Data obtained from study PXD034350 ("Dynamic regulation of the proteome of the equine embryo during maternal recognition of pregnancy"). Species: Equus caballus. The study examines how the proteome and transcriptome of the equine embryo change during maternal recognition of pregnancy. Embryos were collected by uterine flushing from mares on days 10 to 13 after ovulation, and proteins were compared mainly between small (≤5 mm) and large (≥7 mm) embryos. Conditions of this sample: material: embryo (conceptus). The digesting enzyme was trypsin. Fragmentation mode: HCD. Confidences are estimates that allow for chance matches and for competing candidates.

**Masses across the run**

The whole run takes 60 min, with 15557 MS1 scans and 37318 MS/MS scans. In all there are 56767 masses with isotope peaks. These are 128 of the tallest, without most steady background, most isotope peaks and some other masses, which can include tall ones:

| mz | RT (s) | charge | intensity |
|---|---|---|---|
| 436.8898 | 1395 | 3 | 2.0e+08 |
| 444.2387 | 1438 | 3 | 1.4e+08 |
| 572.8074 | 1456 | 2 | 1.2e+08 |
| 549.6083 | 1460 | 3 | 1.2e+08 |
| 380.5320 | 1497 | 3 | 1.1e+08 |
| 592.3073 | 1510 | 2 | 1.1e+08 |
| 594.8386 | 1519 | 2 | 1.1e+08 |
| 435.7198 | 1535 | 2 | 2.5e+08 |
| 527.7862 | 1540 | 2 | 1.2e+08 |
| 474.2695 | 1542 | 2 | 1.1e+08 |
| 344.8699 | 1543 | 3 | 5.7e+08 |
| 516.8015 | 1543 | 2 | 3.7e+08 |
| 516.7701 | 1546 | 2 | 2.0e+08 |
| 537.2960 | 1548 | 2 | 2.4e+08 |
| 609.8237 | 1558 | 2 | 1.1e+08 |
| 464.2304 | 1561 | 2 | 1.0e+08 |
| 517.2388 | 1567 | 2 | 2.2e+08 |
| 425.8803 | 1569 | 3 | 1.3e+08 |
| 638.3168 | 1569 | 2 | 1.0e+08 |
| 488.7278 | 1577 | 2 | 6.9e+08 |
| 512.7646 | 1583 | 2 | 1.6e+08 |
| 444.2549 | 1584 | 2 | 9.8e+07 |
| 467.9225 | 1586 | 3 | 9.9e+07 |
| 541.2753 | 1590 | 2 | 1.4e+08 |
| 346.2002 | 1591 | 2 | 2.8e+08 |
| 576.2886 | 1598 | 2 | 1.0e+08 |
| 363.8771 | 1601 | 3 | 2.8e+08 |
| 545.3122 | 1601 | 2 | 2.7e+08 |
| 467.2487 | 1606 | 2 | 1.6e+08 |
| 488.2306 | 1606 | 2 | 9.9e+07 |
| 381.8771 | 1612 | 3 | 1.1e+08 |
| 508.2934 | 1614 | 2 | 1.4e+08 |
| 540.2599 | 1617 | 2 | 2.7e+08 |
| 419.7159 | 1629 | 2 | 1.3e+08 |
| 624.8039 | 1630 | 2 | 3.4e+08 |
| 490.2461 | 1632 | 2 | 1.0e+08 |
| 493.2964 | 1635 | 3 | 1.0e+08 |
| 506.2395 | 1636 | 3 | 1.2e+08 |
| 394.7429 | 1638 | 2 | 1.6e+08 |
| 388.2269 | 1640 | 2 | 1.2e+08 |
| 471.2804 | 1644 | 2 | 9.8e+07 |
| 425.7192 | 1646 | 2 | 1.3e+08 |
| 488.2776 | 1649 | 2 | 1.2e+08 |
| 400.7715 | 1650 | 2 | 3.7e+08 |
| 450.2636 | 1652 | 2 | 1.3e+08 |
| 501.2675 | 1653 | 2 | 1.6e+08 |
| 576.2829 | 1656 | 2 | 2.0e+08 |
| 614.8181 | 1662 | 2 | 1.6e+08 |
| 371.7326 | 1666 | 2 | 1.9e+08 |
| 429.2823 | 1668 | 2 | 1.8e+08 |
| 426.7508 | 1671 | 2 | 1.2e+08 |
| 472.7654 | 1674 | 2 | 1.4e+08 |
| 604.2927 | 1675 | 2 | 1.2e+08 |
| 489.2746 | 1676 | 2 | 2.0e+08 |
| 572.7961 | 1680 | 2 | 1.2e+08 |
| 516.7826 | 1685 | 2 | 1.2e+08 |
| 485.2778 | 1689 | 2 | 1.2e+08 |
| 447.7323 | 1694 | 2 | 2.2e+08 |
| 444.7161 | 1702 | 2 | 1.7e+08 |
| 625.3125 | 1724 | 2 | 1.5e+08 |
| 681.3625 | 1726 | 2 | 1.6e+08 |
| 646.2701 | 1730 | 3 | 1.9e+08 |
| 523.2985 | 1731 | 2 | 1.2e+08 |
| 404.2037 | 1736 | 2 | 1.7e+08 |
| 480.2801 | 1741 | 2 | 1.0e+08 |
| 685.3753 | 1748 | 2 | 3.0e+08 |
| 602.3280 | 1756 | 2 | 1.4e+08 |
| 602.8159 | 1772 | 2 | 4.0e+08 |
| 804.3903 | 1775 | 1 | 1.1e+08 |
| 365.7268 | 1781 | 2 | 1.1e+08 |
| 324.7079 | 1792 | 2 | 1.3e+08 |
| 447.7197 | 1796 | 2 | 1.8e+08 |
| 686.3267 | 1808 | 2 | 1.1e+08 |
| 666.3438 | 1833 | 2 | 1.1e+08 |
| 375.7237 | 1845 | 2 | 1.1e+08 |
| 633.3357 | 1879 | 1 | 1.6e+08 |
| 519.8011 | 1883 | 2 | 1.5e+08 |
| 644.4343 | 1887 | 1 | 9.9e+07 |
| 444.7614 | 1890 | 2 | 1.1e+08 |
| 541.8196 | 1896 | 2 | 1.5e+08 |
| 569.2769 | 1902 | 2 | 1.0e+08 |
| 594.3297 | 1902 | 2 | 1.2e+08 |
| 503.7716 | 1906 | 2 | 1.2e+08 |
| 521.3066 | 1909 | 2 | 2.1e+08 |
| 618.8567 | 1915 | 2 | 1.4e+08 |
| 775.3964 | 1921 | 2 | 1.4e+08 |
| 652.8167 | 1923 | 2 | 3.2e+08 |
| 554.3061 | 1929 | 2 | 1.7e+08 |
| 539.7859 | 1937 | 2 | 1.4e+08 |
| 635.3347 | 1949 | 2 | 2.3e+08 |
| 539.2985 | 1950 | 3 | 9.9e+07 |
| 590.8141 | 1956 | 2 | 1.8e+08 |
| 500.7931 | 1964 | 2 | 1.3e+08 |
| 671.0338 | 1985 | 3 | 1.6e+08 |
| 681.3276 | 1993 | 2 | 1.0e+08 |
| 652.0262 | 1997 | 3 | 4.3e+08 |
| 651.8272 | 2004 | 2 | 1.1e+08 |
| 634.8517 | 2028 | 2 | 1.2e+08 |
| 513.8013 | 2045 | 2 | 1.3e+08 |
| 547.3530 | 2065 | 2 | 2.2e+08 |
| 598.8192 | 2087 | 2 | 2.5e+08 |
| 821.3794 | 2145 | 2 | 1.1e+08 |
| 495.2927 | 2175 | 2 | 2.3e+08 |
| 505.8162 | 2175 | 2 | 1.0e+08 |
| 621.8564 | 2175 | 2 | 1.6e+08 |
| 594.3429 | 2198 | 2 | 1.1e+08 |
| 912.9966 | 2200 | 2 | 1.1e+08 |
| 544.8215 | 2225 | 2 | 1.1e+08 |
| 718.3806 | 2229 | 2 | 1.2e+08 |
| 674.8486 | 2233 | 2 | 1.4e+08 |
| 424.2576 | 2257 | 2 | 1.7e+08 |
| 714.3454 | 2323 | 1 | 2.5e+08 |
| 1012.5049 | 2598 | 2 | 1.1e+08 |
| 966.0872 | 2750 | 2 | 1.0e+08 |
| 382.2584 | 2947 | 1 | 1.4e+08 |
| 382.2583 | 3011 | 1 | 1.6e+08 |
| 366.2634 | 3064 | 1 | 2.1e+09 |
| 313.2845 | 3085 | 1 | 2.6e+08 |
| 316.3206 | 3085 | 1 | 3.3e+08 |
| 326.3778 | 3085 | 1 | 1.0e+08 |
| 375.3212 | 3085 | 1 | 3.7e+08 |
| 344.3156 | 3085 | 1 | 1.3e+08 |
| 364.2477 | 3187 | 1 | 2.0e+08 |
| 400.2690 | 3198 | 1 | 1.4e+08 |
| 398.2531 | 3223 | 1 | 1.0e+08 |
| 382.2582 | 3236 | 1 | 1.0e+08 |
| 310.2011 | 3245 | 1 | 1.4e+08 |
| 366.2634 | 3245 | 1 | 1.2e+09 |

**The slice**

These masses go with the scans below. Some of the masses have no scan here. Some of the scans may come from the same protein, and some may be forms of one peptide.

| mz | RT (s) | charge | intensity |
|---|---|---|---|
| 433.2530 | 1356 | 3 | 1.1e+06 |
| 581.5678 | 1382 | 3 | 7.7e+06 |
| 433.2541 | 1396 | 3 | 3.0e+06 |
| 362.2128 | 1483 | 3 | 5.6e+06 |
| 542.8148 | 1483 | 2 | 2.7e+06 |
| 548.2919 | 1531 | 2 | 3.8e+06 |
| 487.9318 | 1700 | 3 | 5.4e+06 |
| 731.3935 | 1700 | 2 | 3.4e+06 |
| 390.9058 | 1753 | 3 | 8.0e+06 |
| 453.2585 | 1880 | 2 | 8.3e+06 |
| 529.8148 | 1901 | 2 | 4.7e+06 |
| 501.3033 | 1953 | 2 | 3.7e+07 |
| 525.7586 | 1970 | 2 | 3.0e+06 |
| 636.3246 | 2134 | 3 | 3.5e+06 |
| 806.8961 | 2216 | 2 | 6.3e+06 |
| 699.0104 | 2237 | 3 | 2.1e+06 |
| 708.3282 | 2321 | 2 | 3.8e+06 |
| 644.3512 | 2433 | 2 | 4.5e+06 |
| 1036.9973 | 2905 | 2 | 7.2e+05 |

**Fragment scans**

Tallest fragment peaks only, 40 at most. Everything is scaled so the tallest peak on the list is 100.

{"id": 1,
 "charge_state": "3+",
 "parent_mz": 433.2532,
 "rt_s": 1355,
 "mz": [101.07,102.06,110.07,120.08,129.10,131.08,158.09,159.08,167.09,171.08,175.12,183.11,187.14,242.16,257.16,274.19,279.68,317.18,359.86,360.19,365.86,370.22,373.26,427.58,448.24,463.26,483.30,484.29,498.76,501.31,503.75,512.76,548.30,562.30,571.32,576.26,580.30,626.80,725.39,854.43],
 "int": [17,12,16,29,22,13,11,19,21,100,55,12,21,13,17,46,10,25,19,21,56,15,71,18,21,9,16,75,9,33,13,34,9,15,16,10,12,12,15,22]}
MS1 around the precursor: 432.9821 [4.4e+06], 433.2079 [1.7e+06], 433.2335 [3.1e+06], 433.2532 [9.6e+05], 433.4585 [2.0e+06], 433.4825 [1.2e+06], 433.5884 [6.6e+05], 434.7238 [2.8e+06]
Possible identities:
1) RAAALQE[+57.0215]GLRR [45%]
2) anything else [55%]
From: Formimidoyltransferase-cyclodeaminase (FTCD, F6RXZ6), if the peptide is right
Ion assignments: 175.12 is y1 | 571.32 is y10^2+ | 370.22 is b4 | 483.30 is b5 | 242.16 is b5^2+ | 158.09 is y1-NH3 | 427.58 is prec-NH3^3+ | 101.07 is immonium Q

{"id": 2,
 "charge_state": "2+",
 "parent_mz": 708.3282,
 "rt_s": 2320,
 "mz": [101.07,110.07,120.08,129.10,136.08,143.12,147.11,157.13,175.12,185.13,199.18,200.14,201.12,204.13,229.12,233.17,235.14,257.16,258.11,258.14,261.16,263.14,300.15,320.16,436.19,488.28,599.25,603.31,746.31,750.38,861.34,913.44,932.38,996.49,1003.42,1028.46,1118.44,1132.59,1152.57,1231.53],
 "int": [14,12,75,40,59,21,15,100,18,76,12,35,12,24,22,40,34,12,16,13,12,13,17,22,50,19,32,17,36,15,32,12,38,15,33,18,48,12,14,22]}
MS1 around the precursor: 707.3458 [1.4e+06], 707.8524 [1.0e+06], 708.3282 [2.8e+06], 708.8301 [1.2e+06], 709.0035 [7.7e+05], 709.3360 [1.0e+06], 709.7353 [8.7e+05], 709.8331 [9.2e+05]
Possible identities:
1) ALLDAADFYC[+57.0215]EK [99%]
From: Formimidoyltransferase-cyclodeaminase (FTCD, F6RXZ6)
Ion assignments: 147.11 is y1 | 436.19 is y3 | 599.25 is y4 | 746.31 is y5 | 861.34 is y6 | 932.38 is y7 | 1003.42 is y8 | 1118.44 is y9 | 1231.53 is y10 | 185.13 is b2 | 129.10 is y1-H2O | 258.14 is y2-H2O | 157.13 is a2 | 201.12 is int LD-CO | 229.12 is int LD | 258.11 is int DAA | 300.15 is int LDA | 120.08 is immonium F | 136.08 is immonium Y

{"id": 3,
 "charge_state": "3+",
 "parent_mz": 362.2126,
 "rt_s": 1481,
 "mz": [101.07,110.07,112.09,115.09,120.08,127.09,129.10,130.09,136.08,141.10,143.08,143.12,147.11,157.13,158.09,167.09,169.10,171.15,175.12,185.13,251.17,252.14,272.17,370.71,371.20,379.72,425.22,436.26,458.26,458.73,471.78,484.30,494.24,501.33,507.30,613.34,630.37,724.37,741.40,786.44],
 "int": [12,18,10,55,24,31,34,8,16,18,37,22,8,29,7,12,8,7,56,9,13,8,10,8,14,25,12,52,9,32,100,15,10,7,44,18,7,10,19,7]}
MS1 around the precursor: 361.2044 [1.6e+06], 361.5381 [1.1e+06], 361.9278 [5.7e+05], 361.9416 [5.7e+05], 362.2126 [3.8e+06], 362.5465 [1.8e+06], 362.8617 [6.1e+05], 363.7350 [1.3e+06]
Possible identities:
1) AAALQEGLRR [99%]
From: Formimidoyltransferase-cyclodeaminase (FTCD, F6RXZ6)
Ion assignments: 175.12 is y1 | 501.33 is y4 | 251.17 is y4^2+ | 630.37 is y5 | 379.72 is y6^2+ | 436.26 is y7^2+ | 471.78 is y8^2+ | 507.30 is y9^2+ | 143.08 is b2 | 158.09 is y1-NH3 | 484.30 is y4-NH3 | 613.34 is y5-NH3 | 741.40 is y6-NH3 | 370.71 is y6-H2O^2+ | 371.20 is y6-NH3^2+ | 115.09 is a2 | 157.13 is int AL-CO | 185.13 is int AL | 101.07 is immonium Q | 112.09 is immonium R-NH3

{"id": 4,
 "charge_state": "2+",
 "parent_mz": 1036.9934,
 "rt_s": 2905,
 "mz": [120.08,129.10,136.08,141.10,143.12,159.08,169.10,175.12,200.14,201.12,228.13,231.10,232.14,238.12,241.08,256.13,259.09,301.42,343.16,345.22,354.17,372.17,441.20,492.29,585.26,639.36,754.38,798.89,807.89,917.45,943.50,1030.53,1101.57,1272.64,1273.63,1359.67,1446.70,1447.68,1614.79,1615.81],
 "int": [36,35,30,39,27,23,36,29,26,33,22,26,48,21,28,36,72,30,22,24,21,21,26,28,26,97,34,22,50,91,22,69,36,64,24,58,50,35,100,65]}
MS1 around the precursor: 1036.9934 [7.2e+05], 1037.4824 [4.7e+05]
Possible identities:
1) EELSPASSGNAIYDFFIGR [90%]
From: Delta(14)-sterol reductase LBR (LBR, A0A3Q2GWX9)
Ion assignments: 175.12 is y1 | 232.14 is y2 | 345.22 is y3 | 492.29 is y4 | 639.36 is y5 | 754.38 is y6 | 917.45 is y7 | 1030.53 is y8 | 1101.57 is y9 | 1272.64 is y11 | 1359.67 is y12 | 1446.70 is y13 | 1614.79 is y15 | 807.89 is y15^2+ | 259.09 is b2 | 372.17 is b3 | 798.89 is y15-H2O^2+ | 241.08 is b2-H2O | 354.17 is b3-H2O | 441.20 is b4-H2O | 231.10 is a2 | 141.10 is int PA-CO | 159.08 is int AS | 169.10 is int PA | 201.12 is int LS | 238.12 is int SPA-H2O | 256.13 is int SPA | 343.16 is int SPAS | 120.08 is immonium F | 136.08 is immonium Y

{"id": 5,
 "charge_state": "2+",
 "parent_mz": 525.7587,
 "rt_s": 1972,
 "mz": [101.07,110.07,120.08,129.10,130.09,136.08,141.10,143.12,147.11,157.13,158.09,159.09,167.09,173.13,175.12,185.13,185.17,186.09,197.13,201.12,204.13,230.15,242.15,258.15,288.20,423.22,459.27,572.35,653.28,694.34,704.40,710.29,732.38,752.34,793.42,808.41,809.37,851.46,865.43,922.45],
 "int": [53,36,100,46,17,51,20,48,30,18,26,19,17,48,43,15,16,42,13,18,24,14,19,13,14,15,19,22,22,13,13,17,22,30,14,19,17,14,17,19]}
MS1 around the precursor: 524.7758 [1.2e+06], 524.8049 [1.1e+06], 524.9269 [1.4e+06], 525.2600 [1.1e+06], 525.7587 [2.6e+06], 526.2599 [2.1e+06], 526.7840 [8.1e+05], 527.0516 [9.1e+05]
Possible identities:
1) [+57.0215]-AGLVDDFEK [85%]
2) anything else [15%]
From: ATP synthase peripheral stalk subunit d (ATP5PD, A0A9L0TAI0)
Ion assignments: 147.11 is y1 | 423.22 is y3 | 653.28 is y5 | 752.34 is y6 | 865.43 is y7 | 922.45 is y8 | 186.09 is b2 | 129.10 is y1-H2O | 130.09 is y1-NH3 | 258.15 is y2-H2O | 101.07 is a1 | 158.09 is a2 | 120.08 is immonium F

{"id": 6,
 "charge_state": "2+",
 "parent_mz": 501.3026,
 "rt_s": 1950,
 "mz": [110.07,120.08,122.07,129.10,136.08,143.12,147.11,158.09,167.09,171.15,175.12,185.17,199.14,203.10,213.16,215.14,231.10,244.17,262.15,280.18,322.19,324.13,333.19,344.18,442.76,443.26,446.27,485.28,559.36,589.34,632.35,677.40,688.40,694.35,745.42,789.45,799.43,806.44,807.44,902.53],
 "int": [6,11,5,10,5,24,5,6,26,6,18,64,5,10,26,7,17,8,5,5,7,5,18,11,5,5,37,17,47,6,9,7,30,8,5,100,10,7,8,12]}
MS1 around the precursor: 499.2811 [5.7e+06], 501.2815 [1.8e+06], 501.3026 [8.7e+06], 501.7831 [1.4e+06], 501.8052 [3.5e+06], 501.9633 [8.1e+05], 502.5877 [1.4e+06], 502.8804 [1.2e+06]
Possible identities:
1) VLTEIIASR [99%]
From: Annexin (ANXA5, A0A3Q2I5B6)
Ion assignments: 175.12 is y1 | 262.15 is y2 | 333.19 is y3 | 446.27 is y4 | 559.36 is y5 | 688.40 is y6 | 789.45 is y7 | 902.53 is y8 | 213.16 is b2 | 158.09 is y1-NH3 | 442.76 is y8-H2O^2+ | 185.17 is a2 | 203.10 is int TE-CO | 215.14 is int LT | 231.10 is int TE | 344.18 is int LTE

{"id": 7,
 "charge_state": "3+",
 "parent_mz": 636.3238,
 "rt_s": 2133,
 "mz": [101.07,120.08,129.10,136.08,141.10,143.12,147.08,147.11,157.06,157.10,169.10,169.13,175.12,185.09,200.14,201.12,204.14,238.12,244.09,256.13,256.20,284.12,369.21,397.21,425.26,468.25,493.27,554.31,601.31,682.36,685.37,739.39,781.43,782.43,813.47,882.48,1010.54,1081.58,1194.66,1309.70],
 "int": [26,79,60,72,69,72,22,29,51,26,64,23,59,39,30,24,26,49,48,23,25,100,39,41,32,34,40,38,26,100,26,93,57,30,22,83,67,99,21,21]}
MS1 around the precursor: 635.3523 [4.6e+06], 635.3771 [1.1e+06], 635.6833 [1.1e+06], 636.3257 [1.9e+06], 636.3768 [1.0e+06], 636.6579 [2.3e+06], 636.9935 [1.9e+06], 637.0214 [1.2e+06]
Possible identities:
1) SSSPAPADIAQTVQEHLR [75%]
2) anything else [25%]
Ion assignments: 175.12 is y1 | 425.26 is y3 | 554.31 is y4 | 682.36 is y5 | 781.43 is y6 | 882.48 is y7 | 1010.54 is y8 | 1081.58 is y9 | 1194.66 is y10 | 1309.70 is y11 | 739.39 is y13^2+ | 157.06 is b2-H2O | 244.09 is b3-H2O | 147.08 is a2 | 141.10 is int PA-CO | 157.10 is int SP-CO | 169.10 is int PA | 185.09 is int SP | 201.12 is int TV | 238.12 is int SPA-H2O | 256.13 is int SPA | 284.12 is int PAD | 397.21 is int PADI | 468.25 is int PADIA | 101.07 is immonium Q

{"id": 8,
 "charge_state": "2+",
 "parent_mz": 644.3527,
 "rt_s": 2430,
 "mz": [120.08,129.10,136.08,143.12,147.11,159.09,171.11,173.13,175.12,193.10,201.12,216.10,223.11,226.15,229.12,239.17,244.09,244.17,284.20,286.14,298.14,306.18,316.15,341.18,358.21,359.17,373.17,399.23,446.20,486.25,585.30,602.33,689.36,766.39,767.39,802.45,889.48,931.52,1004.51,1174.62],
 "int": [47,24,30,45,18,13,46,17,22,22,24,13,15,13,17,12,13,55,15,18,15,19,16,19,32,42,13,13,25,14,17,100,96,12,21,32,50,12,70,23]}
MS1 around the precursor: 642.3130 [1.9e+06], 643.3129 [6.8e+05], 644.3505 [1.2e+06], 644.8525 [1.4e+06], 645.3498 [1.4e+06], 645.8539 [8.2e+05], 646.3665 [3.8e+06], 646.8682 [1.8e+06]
Possible identities:
1) LGLDSLSPFNPK [99%]
From: Formimidoyltransferase-cyclodeaminase (FTCD, F6RXZ6)
Ion assignments: 147.11 is y1 | 244.17 is y2 | 358.21 is y3 | 602.33 is y5 | 689.36 is y6 | 802.45 is y7 | 889.48 is y8 | 1004.51 is y9 | 1174.62 is y11 | 171.11 is b2 | 284.20 is b3 | 399.23 is b4 | 486.25 is b5 | 129.10 is y1-H2O | 226.15 is y2-H2O | 341.18 is y3-NH3 | 585.30 is y5-NH3 | 143.12 is a2 | 173.13 is int SL-CO | 201.12 is int SL | 229.12 is int LD | 286.14 is int GLD | 298.14 is int LDS-H2O | 316.15 is int LDS | 359.17 is int PFN | 373.17 is int GLDS | 446.20 is int SPFN | 120.08 is immonium F

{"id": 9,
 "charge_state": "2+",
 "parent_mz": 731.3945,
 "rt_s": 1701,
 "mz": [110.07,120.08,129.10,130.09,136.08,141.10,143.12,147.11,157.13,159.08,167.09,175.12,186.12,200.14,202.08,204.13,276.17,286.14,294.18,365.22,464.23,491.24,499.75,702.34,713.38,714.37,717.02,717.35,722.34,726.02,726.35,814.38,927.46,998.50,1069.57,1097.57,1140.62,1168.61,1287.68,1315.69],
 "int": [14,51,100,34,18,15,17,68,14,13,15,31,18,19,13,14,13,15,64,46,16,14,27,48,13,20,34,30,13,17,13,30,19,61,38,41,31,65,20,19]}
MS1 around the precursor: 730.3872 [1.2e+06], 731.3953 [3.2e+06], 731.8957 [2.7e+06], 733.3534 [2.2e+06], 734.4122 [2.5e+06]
Possible identities:
1) SNAQRQEIAVAFK [99%]
From: Annexin (ANXA5, A0A3Q2I5B6)
Ion assignments: 147.11 is y1 | 294.18 is y2 | 365.22 is y3 | 202.08 is b2 | 814.38 is b7 | 927.46 is b8 | 998.50 is b9 | 499.75 is b9^2+ | 1097.57 is b10 | 1168.61 is b11 | 1315.69 is b12 | 129.10 is y1-H2O | 130.09 is y1-NH3 | 491.24 is b9-NH3^2+ | 1069.57 is a10 | 1140.62 is a11 | 1287.68 is a12 | 120.08 is immonium F

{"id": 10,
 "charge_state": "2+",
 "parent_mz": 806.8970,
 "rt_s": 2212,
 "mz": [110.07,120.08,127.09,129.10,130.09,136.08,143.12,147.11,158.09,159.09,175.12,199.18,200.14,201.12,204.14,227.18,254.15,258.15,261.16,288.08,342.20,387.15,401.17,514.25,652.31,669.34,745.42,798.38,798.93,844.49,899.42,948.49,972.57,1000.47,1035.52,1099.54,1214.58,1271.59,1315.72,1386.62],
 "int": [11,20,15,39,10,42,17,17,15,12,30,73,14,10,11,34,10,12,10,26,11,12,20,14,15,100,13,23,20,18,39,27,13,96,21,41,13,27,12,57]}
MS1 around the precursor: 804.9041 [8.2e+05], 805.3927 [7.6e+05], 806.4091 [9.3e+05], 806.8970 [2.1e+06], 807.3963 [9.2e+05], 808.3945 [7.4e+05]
Possible identities:
1) LLDGDVTTEPSYFR [99%]
From: Probable serine carboxypeptidase CPVL (CPVL, F6R5V4)
Ion assignments: 175.12 is y1 | 669.34 is y5 | 798.38 is y6 | 899.42 is y7 | 1000.47 is y8 | 1099.54 is y9 | 1214.58 is y10 | 1271.59 is y11 | 1386.62 is y12 | 227.18 is b2 | 342.20 is b3 | 514.25 is b5 | 158.09 is y1-NH3 | 652.31 is y5-NH3 | 199.18 is a2 | 201.12 is int VT | 288.08 is int DGD | 387.15 is int DGDV | 401.17 is int LDGD | 120.08 is immonium F | 136.08 is immonium Y

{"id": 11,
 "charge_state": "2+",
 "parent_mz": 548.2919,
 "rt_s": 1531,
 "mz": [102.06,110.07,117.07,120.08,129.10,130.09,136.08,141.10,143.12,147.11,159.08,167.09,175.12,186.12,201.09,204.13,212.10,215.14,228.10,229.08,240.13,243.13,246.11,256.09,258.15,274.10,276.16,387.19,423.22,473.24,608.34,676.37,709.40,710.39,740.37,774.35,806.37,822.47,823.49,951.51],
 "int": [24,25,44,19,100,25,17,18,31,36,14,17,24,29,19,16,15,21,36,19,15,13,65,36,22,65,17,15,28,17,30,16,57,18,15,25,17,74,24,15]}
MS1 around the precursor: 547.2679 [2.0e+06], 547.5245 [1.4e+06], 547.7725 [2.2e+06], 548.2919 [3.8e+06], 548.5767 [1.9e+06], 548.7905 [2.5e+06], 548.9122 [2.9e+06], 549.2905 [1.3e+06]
Possible identities:
1) [+57.0215]-SELTGKFEK [85%]
2) anything else [15%]
From: Annexin (ANXA5, A0A3Q2I5B6)
Ion assignments: 147.11 is y1 | 276.16 is y2 | 423.22 is y3 | 608.34 is y5 | 822.47 is y7 | 951.51 is y8 | 274.10 is b2 | 387.19 is b3 | 129.10 is y1-H2O | 130.09 is y1-NH3 | 258.15 is y2-H2O | 256.09 is b2-H2O | 117.07 is a1 | 246.11 is a2 | 159.08 is int TG | 186.12 is int GK | 215.14 is int LT | 243.13 is int EL | 102.06 is immonium E | 120.08 is immonium F

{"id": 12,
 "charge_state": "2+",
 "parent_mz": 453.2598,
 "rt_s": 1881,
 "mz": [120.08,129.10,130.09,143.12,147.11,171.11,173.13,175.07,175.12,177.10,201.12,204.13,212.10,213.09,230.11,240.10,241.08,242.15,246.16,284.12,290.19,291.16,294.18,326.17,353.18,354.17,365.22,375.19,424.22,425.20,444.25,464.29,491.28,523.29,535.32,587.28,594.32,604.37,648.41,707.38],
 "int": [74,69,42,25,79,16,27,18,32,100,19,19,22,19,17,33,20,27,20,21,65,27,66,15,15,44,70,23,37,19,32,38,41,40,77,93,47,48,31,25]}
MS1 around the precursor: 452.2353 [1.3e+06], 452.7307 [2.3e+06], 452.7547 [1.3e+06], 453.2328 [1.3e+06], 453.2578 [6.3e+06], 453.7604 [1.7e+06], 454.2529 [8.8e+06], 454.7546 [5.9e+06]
Compared with scan 9, the neutral mass is about 556.27 Da lighter. Recurring here: scan 9's y1, y2 and y3.
Possible identities:
1) QEIAVAFK [99%]
From: Annexin (ANXA5, A0A3Q2I5B6)
Ion assignments: 147.11 is y1 | 294.18 is y2 | 365.22 is y3 | 464.29 is y4 | 535.32 is y5 | 648.41 is y6 | 129.10 is y1-H2O | 130.09 is y1-NH3 | 240.10 is b2-H2O | 241.08 is b2-NH3 | 353.18 is b3-H2O | 354.17 is b3-NH3 | 424.22 is b4-H2O | 425.20 is b4-NH3 | 523.29 is b5-H2O | 594.32 is b6-H2O | 230.11 is a2 | 444.25 is prec-H2O^2+ | 143.12 is int AV-CO | 171.11 is int AV | 242.15 is int AVA | 120.08 is immonium F

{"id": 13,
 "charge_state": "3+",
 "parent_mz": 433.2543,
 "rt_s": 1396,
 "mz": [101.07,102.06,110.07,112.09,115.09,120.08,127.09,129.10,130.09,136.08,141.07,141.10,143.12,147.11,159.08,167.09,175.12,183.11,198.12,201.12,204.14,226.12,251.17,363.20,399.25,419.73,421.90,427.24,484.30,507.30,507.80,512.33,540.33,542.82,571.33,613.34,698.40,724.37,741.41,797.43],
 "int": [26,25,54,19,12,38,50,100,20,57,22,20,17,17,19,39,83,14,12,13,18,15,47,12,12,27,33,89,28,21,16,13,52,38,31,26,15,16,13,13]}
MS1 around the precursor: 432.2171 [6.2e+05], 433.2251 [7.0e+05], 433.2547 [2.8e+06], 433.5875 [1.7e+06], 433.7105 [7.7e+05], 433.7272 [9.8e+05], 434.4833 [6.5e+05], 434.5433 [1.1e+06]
Compared with scan 3, the neutral mass is about 213.13 Da heavier. Shared peaks include scan 3's y1 and y4^2+. Moved by the same mass, divided by the ion's charge: that scan's y7^2+ to 542.82 (y10^2+ here).
Possible identities:
1) [+57.0215]-RAAALQEGLRR [60%]
2) anything else [40%]
From: Formimidoyltransferase-cyclodeaminase (FTCD, F6RXZ6), if the peptide is right
Ion assignments: 175.12 is y1 | 251.17 is y4^2+ | 542.82 is y10^2+ | 427.24 is b4 | 540.33 is b5 | 797.43 is b7 | 484.30 is y4-NH3 | 613.34 is y5-NH3 | 741.41 is y6-NH3 | 399.25 is a4 | 512.33 is a5 | 101.07 is immonium Q | 102.06 is immonium E | 112.09 is immonium R-NH3

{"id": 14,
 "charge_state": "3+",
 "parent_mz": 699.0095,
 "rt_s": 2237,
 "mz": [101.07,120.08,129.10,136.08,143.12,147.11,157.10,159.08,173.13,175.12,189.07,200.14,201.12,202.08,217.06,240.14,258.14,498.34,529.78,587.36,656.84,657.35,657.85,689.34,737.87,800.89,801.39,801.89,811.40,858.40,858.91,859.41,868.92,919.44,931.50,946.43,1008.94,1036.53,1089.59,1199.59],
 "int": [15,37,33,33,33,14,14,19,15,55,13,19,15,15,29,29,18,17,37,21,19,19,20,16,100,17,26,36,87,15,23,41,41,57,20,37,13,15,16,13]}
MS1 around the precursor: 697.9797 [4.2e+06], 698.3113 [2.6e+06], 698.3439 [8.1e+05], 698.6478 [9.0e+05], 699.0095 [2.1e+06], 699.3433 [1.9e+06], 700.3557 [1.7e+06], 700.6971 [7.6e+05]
Possible identities:
1) GTVTDFPGFDERADAEVLR [99%]
From: Annexin (ANXA5, A0A3Q2I5B6)
Ion assignments: 175.12 is y1 | 587.36 is y5 | 529.78 is y9^2+ | 689.34 is y12^2+ | 737.87 is y13^2+ | 811.40 is y14^2+ | 868.92 is y15^2+ | 919.44 is y16^2+ | 159.08 is b2 | 258.14 is b3 | 240.14 is b3-H2O | 173.13 is int TV-CO | 201.12 is int TV | 120.08 is immonium F

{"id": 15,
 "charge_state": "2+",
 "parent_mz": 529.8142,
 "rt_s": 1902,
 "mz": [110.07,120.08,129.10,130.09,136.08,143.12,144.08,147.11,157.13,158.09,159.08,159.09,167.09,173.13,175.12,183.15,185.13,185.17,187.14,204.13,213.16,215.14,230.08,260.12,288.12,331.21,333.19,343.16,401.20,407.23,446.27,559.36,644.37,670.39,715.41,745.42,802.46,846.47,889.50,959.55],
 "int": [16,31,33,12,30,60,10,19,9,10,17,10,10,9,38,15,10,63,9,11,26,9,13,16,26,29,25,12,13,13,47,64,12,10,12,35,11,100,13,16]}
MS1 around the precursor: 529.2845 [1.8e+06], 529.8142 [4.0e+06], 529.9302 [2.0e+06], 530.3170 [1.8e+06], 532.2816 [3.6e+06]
Compared with scan 6, the neutral mass is about 57.02 Da heavier. Recurring here: scan 6's b2, y1, y3, y4 and y5. Moved by the same mass: that scan's y6 to 745.42, y7 to 846.47, y8 to 959.55.
Possible identities:
1) VLTE[+57.0215]IIASR [90%]
From: Annexin (ANXA5, A0A3Q2I5B6)
Ion assignments: 175.12 is y1 | 333.19 is y3 | 446.27 is y4 | 559.36 is y5 | 745.42 is y6 | 846.47 is y7 | 959.55 is y8 | 213.16 is b2 | 158.09 is y1-NH3 | 185.17 is a2 | 157.13 is int IA-CO | 159.08 is int AS | 185.13 is int IA | 187.14 is int LT-CO | 215.14 is int LT | 260.12 is int TE[+57.0215]-CO | 288.12 is int TE[+57.0215] | 401.20 is int LTE[+57.0215]

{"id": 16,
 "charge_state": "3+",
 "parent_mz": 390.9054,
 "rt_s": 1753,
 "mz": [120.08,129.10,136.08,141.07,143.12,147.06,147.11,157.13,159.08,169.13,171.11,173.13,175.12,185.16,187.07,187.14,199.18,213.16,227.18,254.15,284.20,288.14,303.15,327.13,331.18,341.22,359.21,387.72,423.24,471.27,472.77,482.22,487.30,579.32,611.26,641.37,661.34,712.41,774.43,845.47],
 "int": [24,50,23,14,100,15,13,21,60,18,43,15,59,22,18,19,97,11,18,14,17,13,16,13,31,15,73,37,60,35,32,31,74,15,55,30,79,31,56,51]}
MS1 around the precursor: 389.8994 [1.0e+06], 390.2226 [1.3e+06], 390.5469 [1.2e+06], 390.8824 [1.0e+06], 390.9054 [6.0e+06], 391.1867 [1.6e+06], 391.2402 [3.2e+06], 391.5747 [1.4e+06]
Possible identities: no reliable match

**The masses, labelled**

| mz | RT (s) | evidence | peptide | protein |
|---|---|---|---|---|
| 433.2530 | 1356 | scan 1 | RAAALQE[+57.0215]GLRR (only a guess) | FTCD, if the peptide is right |
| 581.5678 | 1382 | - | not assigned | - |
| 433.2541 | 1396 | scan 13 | [+57.0215]-RAAALQEGLRR (uncertain) | FTCD, if the peptide is right |
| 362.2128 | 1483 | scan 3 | AAALQEGLRR | FTCD |
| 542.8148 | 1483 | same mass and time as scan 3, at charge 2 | AAALQEGLRR | FTCD |
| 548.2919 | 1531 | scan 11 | [+57.0215]-SELTGKFEK | ANXA5 |
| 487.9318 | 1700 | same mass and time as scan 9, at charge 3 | SNAQRQEIAVAFK | ANXA5 |
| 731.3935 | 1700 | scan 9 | SNAQRQEIAVAFK | ANXA5 |
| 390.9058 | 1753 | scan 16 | not assigned | - |
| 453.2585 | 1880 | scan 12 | QEIAVAFK | ANXA5 |
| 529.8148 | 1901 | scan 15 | VLTE[+57.0215]IIASR | ANXA5 |
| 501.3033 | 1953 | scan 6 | VLTEIIASR | ANXA5 |
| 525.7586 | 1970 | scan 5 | [+57.0215]-AGLVDDFEK | ATP5PD |
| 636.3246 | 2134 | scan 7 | SSSPAPADIAQTVQEHLR (uncertain) | - |
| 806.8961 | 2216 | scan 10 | LLDGDVTTEPSYFR | CPVL |
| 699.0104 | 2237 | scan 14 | GTVTDFPGFDERADAEVLR | ANXA5 |
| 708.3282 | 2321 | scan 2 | ALLDAADFYC[+57.0215]EK | FTCD |
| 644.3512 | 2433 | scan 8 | LGLDSLSPFNPK | FTCD |
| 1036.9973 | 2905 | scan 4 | EELSPASSGNAIYDFFIGR | LBR |

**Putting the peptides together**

- Scans 2, 3 and 8: 3 peptides of Formimidoyltransferase-cyclodeaminase (FTCD, F6RXZ6). These scans cover residues 277-288, 307-318 and 437-446 of its 541 residues. Scans 1 and 13 may belong here too.
- Scans 6, 9, 11, 12, 14 and 15: 5 peptides of Annexin (ANXA5, A0A3Q2I5B6). These scans cover residues 36-54, 75-87, 100-108 and 138-146 of its 350 residues.